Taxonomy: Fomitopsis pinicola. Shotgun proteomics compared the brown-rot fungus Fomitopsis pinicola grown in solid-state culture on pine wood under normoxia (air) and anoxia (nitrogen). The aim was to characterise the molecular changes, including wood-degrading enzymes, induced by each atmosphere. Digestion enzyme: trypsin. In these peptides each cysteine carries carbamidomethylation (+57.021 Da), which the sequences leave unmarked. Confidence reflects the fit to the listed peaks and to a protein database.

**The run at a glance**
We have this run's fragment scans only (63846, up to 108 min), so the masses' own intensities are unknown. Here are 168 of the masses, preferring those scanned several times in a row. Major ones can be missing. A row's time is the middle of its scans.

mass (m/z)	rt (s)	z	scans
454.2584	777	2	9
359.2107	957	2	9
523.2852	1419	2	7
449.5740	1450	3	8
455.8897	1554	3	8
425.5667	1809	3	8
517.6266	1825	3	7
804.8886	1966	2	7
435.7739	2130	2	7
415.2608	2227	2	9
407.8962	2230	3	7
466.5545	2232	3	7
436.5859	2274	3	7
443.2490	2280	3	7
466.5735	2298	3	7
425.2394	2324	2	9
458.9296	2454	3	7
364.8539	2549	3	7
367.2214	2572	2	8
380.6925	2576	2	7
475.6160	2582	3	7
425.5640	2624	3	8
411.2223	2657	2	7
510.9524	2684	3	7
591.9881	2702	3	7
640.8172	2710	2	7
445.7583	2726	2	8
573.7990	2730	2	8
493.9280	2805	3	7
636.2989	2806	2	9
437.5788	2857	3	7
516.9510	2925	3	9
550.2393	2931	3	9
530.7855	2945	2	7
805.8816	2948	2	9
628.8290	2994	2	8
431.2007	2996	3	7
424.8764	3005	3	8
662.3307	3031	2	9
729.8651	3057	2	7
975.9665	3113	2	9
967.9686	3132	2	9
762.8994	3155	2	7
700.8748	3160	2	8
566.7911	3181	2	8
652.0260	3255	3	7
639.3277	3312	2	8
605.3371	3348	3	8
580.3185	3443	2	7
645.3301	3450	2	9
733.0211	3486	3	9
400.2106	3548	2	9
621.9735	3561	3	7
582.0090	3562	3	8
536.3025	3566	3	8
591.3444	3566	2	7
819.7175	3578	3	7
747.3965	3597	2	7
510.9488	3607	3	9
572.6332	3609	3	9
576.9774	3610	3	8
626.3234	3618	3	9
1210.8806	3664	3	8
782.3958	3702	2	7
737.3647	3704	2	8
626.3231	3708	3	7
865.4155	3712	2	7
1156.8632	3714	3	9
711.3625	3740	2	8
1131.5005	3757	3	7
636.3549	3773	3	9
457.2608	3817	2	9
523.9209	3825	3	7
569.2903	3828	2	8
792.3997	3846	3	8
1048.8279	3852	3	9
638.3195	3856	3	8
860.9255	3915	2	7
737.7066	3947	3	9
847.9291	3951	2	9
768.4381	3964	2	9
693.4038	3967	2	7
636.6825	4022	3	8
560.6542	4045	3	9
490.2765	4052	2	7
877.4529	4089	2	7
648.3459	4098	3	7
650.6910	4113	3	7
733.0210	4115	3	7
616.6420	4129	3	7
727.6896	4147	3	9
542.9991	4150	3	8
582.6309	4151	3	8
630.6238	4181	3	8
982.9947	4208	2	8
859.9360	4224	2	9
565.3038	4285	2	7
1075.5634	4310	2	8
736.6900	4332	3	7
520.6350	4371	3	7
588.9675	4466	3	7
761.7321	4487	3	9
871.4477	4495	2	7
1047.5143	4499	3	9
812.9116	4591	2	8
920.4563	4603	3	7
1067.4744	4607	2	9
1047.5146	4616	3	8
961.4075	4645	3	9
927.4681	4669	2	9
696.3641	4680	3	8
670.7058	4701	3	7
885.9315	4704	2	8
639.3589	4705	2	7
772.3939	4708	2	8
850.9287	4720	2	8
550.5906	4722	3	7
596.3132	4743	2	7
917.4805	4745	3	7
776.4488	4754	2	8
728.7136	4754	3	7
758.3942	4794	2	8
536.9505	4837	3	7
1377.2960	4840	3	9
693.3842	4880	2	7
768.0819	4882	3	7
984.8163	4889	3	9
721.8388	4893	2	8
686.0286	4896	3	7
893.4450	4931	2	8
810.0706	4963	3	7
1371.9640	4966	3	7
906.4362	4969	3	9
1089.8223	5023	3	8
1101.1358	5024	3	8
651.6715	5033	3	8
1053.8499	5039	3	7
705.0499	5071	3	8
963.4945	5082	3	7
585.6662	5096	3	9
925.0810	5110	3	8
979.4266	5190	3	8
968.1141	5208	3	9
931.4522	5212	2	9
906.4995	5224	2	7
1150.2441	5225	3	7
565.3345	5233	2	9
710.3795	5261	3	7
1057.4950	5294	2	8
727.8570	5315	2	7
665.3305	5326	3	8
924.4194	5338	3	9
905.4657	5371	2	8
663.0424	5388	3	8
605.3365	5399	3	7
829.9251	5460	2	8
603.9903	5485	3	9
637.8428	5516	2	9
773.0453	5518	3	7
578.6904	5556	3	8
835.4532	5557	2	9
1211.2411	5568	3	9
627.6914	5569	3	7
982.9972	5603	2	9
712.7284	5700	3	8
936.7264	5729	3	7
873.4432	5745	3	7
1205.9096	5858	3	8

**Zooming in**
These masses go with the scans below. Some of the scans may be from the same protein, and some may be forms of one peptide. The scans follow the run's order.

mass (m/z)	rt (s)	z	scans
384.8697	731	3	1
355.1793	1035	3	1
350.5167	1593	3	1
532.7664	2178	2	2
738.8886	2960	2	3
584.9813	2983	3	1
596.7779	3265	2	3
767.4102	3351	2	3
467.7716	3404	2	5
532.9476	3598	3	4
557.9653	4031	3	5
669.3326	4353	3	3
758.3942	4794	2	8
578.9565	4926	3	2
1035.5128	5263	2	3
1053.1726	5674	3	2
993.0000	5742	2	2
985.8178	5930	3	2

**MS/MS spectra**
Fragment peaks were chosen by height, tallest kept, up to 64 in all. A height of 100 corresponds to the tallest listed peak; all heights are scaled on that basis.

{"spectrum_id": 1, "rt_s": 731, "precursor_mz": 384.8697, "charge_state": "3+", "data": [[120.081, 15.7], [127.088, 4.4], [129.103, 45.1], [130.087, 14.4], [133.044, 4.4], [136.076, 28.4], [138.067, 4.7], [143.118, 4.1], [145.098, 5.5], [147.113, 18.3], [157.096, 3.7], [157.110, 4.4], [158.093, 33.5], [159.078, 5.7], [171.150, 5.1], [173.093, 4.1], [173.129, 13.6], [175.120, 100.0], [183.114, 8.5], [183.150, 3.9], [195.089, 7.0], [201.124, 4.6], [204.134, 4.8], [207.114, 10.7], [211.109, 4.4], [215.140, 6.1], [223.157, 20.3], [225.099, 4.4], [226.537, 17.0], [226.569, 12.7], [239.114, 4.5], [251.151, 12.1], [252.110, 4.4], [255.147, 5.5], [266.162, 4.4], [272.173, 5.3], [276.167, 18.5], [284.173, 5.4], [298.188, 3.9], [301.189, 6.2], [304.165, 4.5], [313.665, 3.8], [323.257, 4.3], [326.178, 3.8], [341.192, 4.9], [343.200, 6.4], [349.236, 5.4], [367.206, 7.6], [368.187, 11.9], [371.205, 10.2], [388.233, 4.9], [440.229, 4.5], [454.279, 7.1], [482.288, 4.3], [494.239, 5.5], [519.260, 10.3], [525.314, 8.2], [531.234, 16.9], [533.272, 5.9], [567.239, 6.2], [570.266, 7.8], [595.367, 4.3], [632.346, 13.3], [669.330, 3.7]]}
Best hit: unknown

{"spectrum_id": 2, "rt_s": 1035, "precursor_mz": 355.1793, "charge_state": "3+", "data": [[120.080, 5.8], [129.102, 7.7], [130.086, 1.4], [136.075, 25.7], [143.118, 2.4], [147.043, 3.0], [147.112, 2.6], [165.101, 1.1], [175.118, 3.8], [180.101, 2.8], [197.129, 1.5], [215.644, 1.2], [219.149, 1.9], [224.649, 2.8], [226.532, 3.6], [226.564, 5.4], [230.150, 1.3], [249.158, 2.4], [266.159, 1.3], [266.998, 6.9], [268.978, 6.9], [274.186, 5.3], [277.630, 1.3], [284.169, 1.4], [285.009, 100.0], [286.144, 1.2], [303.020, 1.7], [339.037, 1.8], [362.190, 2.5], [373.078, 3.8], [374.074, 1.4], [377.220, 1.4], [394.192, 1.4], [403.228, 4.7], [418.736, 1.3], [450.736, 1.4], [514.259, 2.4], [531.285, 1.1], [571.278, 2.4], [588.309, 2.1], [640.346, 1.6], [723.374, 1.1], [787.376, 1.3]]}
Best hit: YLM(ox)ENLHK
Estimated probability: 99%
Assigned peaks: 129.102 y1-18; 130.086 y1-17; 136.075 immonium Y; 147.112 y1; 249.158 a2; 266.159 y2-18; 284.169 y2; 362.190 y6-64(2+); 394.192 y6(2+); 418.736 y7-64(2+); 450.736 y7(2+); 640.346 y5; 723.374 y6-64; 787.376 y6
Likely co-fragmented peptide: TKFVGQEVR, 3+, precursor 355.20. Ions: 175.118 y1; 230.150 b2; 274.186 y2; 377.220 b3; 403.228 y3; 531.285 y4; 588.309 y5

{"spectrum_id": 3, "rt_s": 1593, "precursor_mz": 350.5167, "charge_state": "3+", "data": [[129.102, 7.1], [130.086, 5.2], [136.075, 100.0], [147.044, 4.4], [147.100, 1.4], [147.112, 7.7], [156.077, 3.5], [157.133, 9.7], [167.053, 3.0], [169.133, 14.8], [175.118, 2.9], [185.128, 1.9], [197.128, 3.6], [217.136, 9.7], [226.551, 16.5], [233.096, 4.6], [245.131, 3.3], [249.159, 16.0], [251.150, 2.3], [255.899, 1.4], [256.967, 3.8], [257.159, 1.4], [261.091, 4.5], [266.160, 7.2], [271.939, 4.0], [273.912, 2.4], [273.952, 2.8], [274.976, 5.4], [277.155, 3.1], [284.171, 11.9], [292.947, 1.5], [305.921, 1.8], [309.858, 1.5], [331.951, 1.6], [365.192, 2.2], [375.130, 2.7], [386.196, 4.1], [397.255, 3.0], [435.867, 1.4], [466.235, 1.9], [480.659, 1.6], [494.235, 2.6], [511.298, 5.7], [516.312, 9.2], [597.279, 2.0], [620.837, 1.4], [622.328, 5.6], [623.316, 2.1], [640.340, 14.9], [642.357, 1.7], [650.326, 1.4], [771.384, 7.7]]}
Best hit: YLMENLHK picked at isotope +2
Estimated probability: 99%
Assigned peaks: 129.102 y1-18; 130.086 y1-17; 136.075 immonium Y; 147.112 y1; 217.136 internal-LM-28; 233.096 internal-ME-28; 245.131 internal-LM; 249.159 a2; 251.150 internal-LH; 261.091 internal-ME; 266.160 y2-18; 277.155 b2; 284.171 y2; 365.192 internal-NLH; 375.130 internal-MEN; 386.196 y6(2+); 397.255 y3; 494.235 internal-ENLH; 511.298 y4; 622.328 y5-18; 623.316 y5-17; 640.340 y5; 771.384 y6

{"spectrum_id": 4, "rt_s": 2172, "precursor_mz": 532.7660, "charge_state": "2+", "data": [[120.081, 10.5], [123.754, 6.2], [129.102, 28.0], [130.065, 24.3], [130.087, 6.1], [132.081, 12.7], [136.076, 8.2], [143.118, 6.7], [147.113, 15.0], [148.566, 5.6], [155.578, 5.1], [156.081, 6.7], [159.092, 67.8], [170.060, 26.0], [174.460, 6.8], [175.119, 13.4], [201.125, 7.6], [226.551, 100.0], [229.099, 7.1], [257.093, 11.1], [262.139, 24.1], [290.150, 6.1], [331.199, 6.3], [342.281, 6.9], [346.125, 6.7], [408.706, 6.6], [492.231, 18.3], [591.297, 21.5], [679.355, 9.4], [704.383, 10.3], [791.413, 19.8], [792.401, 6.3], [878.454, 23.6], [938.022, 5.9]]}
Best hit: WSSIVTEDK
Estimated probability: 99%
Assigned peaks: 129.102 y1-18; 130.087 y1-17; 147.113 y1; 159.092 immonium W; 262.139 y2; 346.125 internal-TED; 492.231 y4; 591.297 y5; 704.383 y6; 791.413 y7; 878.454 y8

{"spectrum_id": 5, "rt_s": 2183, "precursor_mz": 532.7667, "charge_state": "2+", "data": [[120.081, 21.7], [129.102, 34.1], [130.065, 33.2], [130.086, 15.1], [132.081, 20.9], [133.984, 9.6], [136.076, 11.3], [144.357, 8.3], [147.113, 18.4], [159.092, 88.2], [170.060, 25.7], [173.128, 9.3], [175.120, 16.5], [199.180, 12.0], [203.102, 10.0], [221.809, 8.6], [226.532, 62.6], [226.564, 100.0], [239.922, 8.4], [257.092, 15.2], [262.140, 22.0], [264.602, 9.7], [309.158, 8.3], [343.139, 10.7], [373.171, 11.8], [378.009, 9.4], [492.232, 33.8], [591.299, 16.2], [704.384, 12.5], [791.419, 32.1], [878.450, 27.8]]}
The same precursor as scan 4 and at about the same time. The peaks in common include scan 4's y1, y2, y4, y5, y6, y7 and y8.
Best hit: WSSIVTEDK
Estimated probability: 99%
Assigned peaks: 129.102 y1-18; 130.086 y1-17; 147.113 y1; 159.092 immonium W; 262.140 y2; 343.139 b3-18; 373.171 y3-18; 492.232 y4; 591.299 y5; 704.384 y6; 791.419 y7; 878.450 y8

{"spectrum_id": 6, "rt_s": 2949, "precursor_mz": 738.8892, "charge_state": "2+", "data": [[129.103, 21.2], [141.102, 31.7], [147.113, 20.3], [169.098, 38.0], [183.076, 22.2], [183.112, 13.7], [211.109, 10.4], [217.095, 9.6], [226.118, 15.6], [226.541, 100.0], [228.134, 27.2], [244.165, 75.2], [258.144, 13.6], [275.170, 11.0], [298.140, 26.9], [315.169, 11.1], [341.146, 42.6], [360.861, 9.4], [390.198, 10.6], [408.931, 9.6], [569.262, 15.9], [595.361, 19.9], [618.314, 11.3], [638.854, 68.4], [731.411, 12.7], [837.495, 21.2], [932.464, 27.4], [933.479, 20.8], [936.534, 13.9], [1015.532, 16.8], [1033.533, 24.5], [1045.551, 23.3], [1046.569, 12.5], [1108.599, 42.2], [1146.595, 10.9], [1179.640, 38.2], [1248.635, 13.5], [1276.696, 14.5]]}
Best hit: (ac)-SAPAGDVEIHTLPK
Estimated probability: 99%
Assigned peaks: 129.103 y1-18; 147.113 y1; 183.076 b2-18; 226.118 internal-PAG; 244.165 y2; 298.140 b3; 341.146 internal-PAGD; 595.361 y5; 638.854 y12(2+); 837.495 y7; 936.534 y8; 1108.599 y10; 1179.640 y11; 1276.696 y12
Likely co-fragmented peptide: LNTTLSNLEVDQK, 2+, precursor 737.89. Ions: 228.134 b2; 275.170 y2; 390.198 y3; 618.314 y5; 932.464 y8; 1045.551 y9

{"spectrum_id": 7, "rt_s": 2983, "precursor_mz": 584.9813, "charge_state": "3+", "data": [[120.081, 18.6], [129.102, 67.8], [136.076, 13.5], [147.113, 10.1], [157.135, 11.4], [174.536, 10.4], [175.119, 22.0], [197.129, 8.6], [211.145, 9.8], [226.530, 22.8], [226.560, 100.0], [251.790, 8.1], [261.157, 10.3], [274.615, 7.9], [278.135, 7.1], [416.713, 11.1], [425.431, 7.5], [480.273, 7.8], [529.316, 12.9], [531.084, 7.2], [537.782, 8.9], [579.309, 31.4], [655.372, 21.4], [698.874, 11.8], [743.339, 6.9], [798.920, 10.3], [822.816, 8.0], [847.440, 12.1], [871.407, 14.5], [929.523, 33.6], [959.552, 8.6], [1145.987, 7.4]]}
Best hit: RAEWEAAGPLPRPFR
Estimated probability: 90%
Assigned peaks: 120.081 immonium F; 175.119 y1; 579.309 prec-17(3+); 655.372 y5-17; 698.874 y12(2+); 743.339 b6; 798.920 y14(2+); 871.407 b8

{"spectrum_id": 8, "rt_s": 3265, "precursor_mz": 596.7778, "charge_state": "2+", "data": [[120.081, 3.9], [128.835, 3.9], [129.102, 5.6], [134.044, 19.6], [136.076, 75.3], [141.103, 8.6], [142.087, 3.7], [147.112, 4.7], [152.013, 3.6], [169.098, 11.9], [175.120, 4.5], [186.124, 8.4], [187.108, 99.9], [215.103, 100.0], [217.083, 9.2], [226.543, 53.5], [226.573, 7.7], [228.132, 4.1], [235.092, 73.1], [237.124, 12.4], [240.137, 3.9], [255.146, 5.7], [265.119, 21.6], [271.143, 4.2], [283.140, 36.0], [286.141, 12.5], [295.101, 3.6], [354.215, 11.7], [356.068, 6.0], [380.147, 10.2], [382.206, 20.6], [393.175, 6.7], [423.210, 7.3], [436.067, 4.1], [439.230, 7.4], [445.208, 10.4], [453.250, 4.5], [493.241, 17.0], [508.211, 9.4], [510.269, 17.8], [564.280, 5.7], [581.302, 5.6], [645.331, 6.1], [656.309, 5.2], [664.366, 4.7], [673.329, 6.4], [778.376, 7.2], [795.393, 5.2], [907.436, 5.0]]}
Best hit: DVAPANVGAYTD
Estimated probability: 90%
Assigned peaks: 134.044 y1; 136.076 immonium Y; 141.103 internal-AP-28; 169.098 internal-AP; 187.108 a2; 215.103 b2; 217.083 y2-18; 228.132 internal-VGA; 235.092 y2; 237.124 internal-YT-28; 265.119 internal-YT; 283.140 internal-PAN; 286.141 b3; 380.147 y3-18; 382.206 internal-PANV; 393.175 internal-GAYT; 439.230 internal-PANVG; 508.211 y5-18; 510.269 internal-PANVGA; 778.376 b9-17; 795.393 b9

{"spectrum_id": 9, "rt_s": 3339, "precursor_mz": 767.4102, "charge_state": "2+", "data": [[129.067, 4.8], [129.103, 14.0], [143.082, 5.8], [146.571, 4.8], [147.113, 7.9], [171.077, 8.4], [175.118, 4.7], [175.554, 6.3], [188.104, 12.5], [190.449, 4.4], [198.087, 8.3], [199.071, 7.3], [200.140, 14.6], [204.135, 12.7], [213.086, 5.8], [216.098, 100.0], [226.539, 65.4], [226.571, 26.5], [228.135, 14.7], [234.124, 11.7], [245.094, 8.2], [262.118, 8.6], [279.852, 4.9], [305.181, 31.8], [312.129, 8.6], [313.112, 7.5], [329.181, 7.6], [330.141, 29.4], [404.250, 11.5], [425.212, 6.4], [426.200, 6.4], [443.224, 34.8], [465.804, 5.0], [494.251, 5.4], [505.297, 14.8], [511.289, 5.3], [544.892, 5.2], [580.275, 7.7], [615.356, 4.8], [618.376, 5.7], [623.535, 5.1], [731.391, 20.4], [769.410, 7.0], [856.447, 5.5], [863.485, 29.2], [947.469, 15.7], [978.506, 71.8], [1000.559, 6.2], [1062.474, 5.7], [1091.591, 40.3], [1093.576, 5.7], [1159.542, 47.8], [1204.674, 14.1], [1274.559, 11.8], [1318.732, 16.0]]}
Best hit: NTNLIDGSTLTVTGK
Estimated probability: 99%
Assigned peaks: 129.103 y1-18; 147.113 y1; 188.104 a2; 198.087 b2-18; 199.071 b2-17; 200.140 internal-NL-28; 204.135 y2; 216.098 b2; 228.135 internal-NL; 305.181 y3; 312.129 b3-18; 313.112 b3-17; 329.181 internal-TNL; 330.141 b3; 404.250 y4; 425.212 b4-18; 426.200 b4-17; 443.224 b4; 505.297 y5; 618.376 y6; 863.485 y9; 978.506 y10; 1091.591 y11; 1204.674 y12; 1318.732 y13

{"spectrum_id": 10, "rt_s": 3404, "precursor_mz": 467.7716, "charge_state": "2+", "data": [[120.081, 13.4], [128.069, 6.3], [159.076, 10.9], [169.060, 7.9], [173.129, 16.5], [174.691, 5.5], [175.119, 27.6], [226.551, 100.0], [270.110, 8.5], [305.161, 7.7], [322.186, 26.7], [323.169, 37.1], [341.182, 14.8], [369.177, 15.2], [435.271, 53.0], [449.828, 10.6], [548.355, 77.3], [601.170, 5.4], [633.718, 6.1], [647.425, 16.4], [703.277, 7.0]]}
Best hit: EGTVLIFR
Estimated probability: 99%
Assigned peaks: 120.081 immonium F; 159.076 a2; 169.060 b2-18; 175.119 y1; 270.110 b3-18; 305.161 y2-17; 322.186 y2; 369.177 b4-18; 435.271 y3; 548.355 y4; 647.425 y5

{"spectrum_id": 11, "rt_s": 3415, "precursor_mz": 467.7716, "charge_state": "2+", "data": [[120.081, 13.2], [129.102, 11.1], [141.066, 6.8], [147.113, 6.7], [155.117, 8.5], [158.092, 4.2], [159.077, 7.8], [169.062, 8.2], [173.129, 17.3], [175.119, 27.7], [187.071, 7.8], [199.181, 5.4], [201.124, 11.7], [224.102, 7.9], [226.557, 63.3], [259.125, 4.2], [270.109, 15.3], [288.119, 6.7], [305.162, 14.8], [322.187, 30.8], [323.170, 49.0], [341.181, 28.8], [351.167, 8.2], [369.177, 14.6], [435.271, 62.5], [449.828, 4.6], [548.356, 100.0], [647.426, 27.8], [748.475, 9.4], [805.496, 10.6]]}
The same precursor as scan 10 and at about the same time. Recurring here: that scan's y1, y2, y3, y4 and y5.
Best hit: EGTVLIFR
Estimated probability: 99%
Assigned peaks: 120.081 immonium F; 158.092 y1-17; 159.077 a2; 169.062 b2-18; 173.129 internal-TV-28; 175.119 y1; 187.071 b2; 201.124 internal-TV; 270.109 b3-18; 288.119 b3; 305.162 y2-17; 322.187 y2; 369.177 b4-18; 435.271 y3; 548.356 y4; 647.426 y5; 748.475 y6; 805.496 y7

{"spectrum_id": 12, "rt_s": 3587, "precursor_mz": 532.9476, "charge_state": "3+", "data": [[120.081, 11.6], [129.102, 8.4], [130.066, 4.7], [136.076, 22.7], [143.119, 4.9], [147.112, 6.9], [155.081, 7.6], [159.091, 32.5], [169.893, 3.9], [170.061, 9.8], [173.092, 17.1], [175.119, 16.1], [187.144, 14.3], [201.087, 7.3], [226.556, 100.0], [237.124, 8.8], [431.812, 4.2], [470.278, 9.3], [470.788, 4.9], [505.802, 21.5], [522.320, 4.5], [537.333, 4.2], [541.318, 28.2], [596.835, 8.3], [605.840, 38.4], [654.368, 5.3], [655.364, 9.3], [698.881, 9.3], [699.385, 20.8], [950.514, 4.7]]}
Best hit: AEWEAAGPLPRPFR
Estimated probability: 90%
Assigned peaks: 120.081 immonium F; 155.081 internal-GP; 159.091 immonium W; 173.092 a2; 175.119 y1; 201.087 b2; 470.278 y8(2+); 505.802 y9(2+); 541.318 y10(2+); 596.835 y11-18(2+); 605.840 y11(2+); 655.364 y5-17; 698.881 y12(2+)

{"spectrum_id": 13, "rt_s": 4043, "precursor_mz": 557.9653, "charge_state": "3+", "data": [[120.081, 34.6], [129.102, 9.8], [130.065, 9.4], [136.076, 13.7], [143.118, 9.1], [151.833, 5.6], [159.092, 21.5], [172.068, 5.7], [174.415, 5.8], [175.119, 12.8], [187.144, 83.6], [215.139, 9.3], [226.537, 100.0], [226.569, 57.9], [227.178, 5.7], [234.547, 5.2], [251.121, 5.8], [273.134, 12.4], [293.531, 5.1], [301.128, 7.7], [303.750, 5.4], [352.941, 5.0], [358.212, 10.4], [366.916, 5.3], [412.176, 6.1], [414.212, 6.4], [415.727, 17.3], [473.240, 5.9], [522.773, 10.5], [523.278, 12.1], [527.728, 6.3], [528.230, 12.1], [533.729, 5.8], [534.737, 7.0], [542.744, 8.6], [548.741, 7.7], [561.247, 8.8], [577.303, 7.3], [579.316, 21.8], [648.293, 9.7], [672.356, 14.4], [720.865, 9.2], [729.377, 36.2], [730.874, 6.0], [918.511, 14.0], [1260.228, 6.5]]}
Best hit: TINWLVDDAEIARR
Estimated probability: 99%
Assigned peaks: 159.092 immonium W; 175.119 y1; 187.144 a2; 215.139 b2; 358.212 y6(2+); 414.212 internal-INW; 415.727 y7(2+); 473.240 y8(2+); 522.773 y9(2+); 523.278 y9(2+)+i; 579.316 y10(2+); 672.356 y11(2+); 720.865 y12-17(2+); 729.377 y12(2+)

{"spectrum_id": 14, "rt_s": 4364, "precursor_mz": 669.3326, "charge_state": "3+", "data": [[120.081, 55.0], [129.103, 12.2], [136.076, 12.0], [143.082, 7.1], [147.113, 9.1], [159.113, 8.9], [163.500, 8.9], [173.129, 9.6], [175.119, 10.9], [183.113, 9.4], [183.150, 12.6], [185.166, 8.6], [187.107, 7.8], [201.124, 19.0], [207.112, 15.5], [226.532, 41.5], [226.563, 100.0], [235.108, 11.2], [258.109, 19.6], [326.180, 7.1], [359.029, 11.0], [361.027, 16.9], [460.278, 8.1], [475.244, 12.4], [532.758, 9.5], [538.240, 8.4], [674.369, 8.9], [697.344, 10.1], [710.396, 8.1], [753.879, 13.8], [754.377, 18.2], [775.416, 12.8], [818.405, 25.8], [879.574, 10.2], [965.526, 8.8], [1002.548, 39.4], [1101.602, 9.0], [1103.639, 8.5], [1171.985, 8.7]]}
Best hit: AADIELTIDDFQEVRDR
Estimated probability: 99%
Assigned peaks: 120.081 immonium F; 143.082 b2; 175.119 y1; 258.109 b3; 475.244 y7(2+); 532.758 y8(2+); 674.369 y5; 697.344 y11(2+); 753.879 y12(2+); 754.377 y12(2+)+i; 818.405 y13(2+)

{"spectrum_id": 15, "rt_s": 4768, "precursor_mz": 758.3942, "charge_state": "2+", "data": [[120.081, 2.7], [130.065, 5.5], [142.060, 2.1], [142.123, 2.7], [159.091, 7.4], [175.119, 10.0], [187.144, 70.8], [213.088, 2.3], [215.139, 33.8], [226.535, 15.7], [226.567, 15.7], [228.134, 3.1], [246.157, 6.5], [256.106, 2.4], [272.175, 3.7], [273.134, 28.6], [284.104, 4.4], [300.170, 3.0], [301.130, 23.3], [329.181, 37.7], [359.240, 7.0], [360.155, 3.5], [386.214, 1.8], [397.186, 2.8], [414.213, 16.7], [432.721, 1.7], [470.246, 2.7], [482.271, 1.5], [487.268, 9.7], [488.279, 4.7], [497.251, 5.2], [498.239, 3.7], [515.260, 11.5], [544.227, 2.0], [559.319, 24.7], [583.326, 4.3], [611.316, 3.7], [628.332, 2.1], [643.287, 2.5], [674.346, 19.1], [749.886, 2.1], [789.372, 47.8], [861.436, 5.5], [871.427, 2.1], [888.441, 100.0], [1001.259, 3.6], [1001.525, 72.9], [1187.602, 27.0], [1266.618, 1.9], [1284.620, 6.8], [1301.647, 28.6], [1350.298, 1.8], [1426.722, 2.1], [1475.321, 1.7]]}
Best hit: TINWLVDDAEIAR
Estimated probability: 99%
Assigned peaks: 159.091 immonium W; 175.119 y1; 187.144 a2; 215.139 b2; 228.134 internal-IN; 246.157 y2; 272.175 internal-WL-28; 273.134 internal-NW-28; 300.170 internal-WL; 301.130 internal-NW; 329.181 b3; 359.240 y3; 414.213 internal-INW; 487.268 a4; 488.279 y4; 497.251 b4-18; 498.239 b4-17; 515.260 b4; 559.319 y5; 611.316 b5-17; 674.346 y6; 749.886 prec-17(2+); 789.372 y7; 888.441 y8; 1001.525 y9; 1187.602 y10; 1284.620 y11-17; 1301.647 y11

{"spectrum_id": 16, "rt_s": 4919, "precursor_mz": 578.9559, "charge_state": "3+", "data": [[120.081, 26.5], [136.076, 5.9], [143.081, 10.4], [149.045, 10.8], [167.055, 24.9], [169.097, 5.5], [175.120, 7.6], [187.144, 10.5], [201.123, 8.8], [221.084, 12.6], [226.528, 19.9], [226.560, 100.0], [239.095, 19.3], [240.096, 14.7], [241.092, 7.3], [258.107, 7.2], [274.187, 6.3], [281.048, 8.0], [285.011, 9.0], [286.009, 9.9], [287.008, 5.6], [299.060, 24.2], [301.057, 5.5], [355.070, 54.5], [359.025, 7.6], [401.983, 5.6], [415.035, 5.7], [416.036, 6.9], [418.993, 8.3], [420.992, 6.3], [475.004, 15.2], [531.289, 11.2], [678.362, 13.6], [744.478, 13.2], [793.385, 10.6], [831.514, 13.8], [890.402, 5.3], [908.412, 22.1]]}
Against scan 14, the neutral mass is about 271.13 Da lighter. The peaks in common include that scan's b2, b3 and y1.
Best hit: AADIELTIDDFQEVR
Estimated probability: 99%
Assigned peaks: 120.081 immonium F; 143.081 b2; 175.120 y1; 240.096 b3-18; 258.107 b3; 274.187 y2; 531.289 y4; 678.362 y5; 793.385 y6; 890.402 y7-18; 908.412 y7

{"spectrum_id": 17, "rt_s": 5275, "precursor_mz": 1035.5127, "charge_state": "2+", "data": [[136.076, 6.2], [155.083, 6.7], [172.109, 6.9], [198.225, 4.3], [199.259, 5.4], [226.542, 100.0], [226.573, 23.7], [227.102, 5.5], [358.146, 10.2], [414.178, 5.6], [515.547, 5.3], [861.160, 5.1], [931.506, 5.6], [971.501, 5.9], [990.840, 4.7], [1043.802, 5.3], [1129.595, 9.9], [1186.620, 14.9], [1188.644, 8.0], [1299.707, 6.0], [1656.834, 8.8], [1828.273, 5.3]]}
Best hit: GAPGMPEMLGPTGALMGAGLGGK
Estimated probability: 90%
Assigned peaks: 414.178 b5; 931.506 y11; 1129.595 y13; 1186.620 y14; 1299.707 y15; 1656.834 y18

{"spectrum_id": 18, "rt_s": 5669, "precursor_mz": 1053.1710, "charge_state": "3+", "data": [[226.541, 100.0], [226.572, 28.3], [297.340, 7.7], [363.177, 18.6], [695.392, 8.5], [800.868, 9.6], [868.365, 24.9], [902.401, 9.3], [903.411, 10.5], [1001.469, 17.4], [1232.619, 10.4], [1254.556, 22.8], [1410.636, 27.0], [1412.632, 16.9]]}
Best hit: EGCKQEGLVGLTFNTIGVSDAITMGTDGMR
Estimated probability: 60%
Assigned peaks: 363.177 y3; 868.365 y8; 902.401 b8; 903.411 b8+i; 1001.469 b9; 1254.556 y12; 1410.636 y14

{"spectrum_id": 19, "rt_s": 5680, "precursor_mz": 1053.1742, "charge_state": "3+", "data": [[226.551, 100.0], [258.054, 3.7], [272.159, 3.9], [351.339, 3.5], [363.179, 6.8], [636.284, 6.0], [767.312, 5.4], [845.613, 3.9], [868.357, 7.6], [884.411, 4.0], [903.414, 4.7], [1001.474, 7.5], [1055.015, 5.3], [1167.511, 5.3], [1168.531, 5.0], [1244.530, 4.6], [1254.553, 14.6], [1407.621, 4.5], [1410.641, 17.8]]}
Best hit: EGCKQEGLVGLTFNTIGVSDAITMGTDGMR
Estimated probability: 90%
Assigned peaks: 272.159 internal-GLT; 363.179 y3; 636.284 y6; 767.312 y7; 868.357 y8; 884.411 b8-18; 1001.474 b9; 1167.511 y11; 1254.553 y12; 1410.641 y14

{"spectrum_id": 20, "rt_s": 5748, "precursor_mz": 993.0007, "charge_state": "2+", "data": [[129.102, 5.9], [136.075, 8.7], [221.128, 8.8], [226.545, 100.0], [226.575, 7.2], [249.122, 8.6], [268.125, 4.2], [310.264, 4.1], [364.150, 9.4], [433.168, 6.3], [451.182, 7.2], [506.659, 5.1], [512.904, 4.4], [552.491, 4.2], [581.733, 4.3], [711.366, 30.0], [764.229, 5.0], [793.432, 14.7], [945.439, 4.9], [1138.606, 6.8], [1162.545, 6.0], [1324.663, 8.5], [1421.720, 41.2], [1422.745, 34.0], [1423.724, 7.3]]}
Best hit: TFDSLPPFYSALEAGEIK
Estimated probability: 90%
Assigned peaks: 129.102 y1-18; 136.075 immonium Y; 221.128 a2; 249.122 b2; 364.150 b3; 433.168 b4-18; 451.182 b4; 711.366 y13(2+); 1324.663 y12; 1421.720 y13

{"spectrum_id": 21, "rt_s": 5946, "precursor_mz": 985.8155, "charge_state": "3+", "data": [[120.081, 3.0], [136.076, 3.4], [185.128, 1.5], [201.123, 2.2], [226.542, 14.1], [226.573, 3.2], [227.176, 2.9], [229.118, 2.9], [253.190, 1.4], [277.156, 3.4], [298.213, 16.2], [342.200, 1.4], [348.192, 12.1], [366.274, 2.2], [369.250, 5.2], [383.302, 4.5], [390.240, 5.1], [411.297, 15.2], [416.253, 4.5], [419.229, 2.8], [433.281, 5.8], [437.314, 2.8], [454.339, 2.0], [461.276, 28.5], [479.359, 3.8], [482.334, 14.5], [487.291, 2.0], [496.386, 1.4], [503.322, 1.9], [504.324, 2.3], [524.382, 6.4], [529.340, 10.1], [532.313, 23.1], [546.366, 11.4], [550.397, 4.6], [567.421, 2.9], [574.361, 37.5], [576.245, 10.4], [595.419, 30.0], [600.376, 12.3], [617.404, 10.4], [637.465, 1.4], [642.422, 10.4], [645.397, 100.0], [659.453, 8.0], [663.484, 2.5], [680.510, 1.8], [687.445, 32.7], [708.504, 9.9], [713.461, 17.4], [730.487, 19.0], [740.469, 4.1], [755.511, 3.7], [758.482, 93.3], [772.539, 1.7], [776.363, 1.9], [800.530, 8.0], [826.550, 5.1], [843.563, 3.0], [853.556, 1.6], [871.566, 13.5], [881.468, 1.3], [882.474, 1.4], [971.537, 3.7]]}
Best hit: DLIADSIEAVTLAQYYDANISIPGCDK
Estimated probability: 60%
Assigned peaks: 136.076 immonium Y; 201.123 a2; 229.118 b2; 342.200 b3; 576.245 y5; 776.363 y7

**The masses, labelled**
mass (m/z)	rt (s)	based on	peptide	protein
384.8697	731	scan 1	unassigned	-
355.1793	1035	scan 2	YLM(ox)ENLHK	dihydroxy-acid dehydratase (S8EMA7)
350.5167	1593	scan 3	YLMENLHK picked at isotope +2	dihydroxy-acid dehydratase (S8EMA7)
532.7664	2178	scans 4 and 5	WSSIVTEDK	dihydroxy-acid dehydratase (S8EMA7)
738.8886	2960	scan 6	(ac)-SAPAGDVEIHTLPK	dihydroxy-acid dehydratase (S8EMA7)
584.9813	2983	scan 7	RAEWEAAGPLPRPFR	dihydroxy-acid dehydratase (S8EMA7)
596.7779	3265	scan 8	DVAPANVGAYTD	dihydroxy-acid dehydratase (S8EMA7)
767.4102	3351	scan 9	NTNLIDGSTLTVTGK	dihydroxy-acid dehydratase (S8EMA7)
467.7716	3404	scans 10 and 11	EGTVLIFR	dihydroxy-acid dehydratase (S8EMA7)
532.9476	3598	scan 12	AEWEAAGPLPRPFR	dihydroxy-acid dehydratase (S8EMA7)
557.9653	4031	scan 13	TINWLVDDAEIARR	dihydroxy-acid dehydratase (S8EMA7)
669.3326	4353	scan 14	AADIELTIDDFQEVRDR	dihydroxy-acid dehydratase (S8EMA7)
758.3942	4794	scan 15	TINWLVDDAEIAR	dihydroxy-acid dehydratase (S8EMA7)
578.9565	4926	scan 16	AADIELTIDDFQEVR	dihydroxy-acid dehydratase (S8EMA7)
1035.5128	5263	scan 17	GAPGMPEMLGPTGALMGAGLGGK	dihydroxy-acid dehydratase (S8EMA7)
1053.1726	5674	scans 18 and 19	EGCKQEGLVGLTFNTIGVSDAITMGTDGMR	dihydroxy-acid dehydratase (S8EMA7)
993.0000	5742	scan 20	TFDSLPPFYSALEAGEIK	dihydroxy-acid dehydratase (S8EMA7)
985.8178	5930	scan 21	DLIADSIEAVTLAQYYDANISIPGCDK (uncertain)	dihydroxy-acid dehydratase (S8EMA7), if the peptide is right

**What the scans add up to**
- Scans 2, 3, 4, 5, 6, 7, 8, 9, 10, 11, 12, 13, 14, 15, 16, 17, 19 and 20: 15 peptides of dihydroxy-acid dehydratase (FOMPIDRAFT_1021759, S8EMA7, Fomitopsis schrenkii). These scans cover residues 2-15, 27-35, 84-113, 315-331, 344-351, 365-379, 442-467, 473-495, 543-571 and 583-594 of its 594 residues. Scans 18 and 21 may belong here too.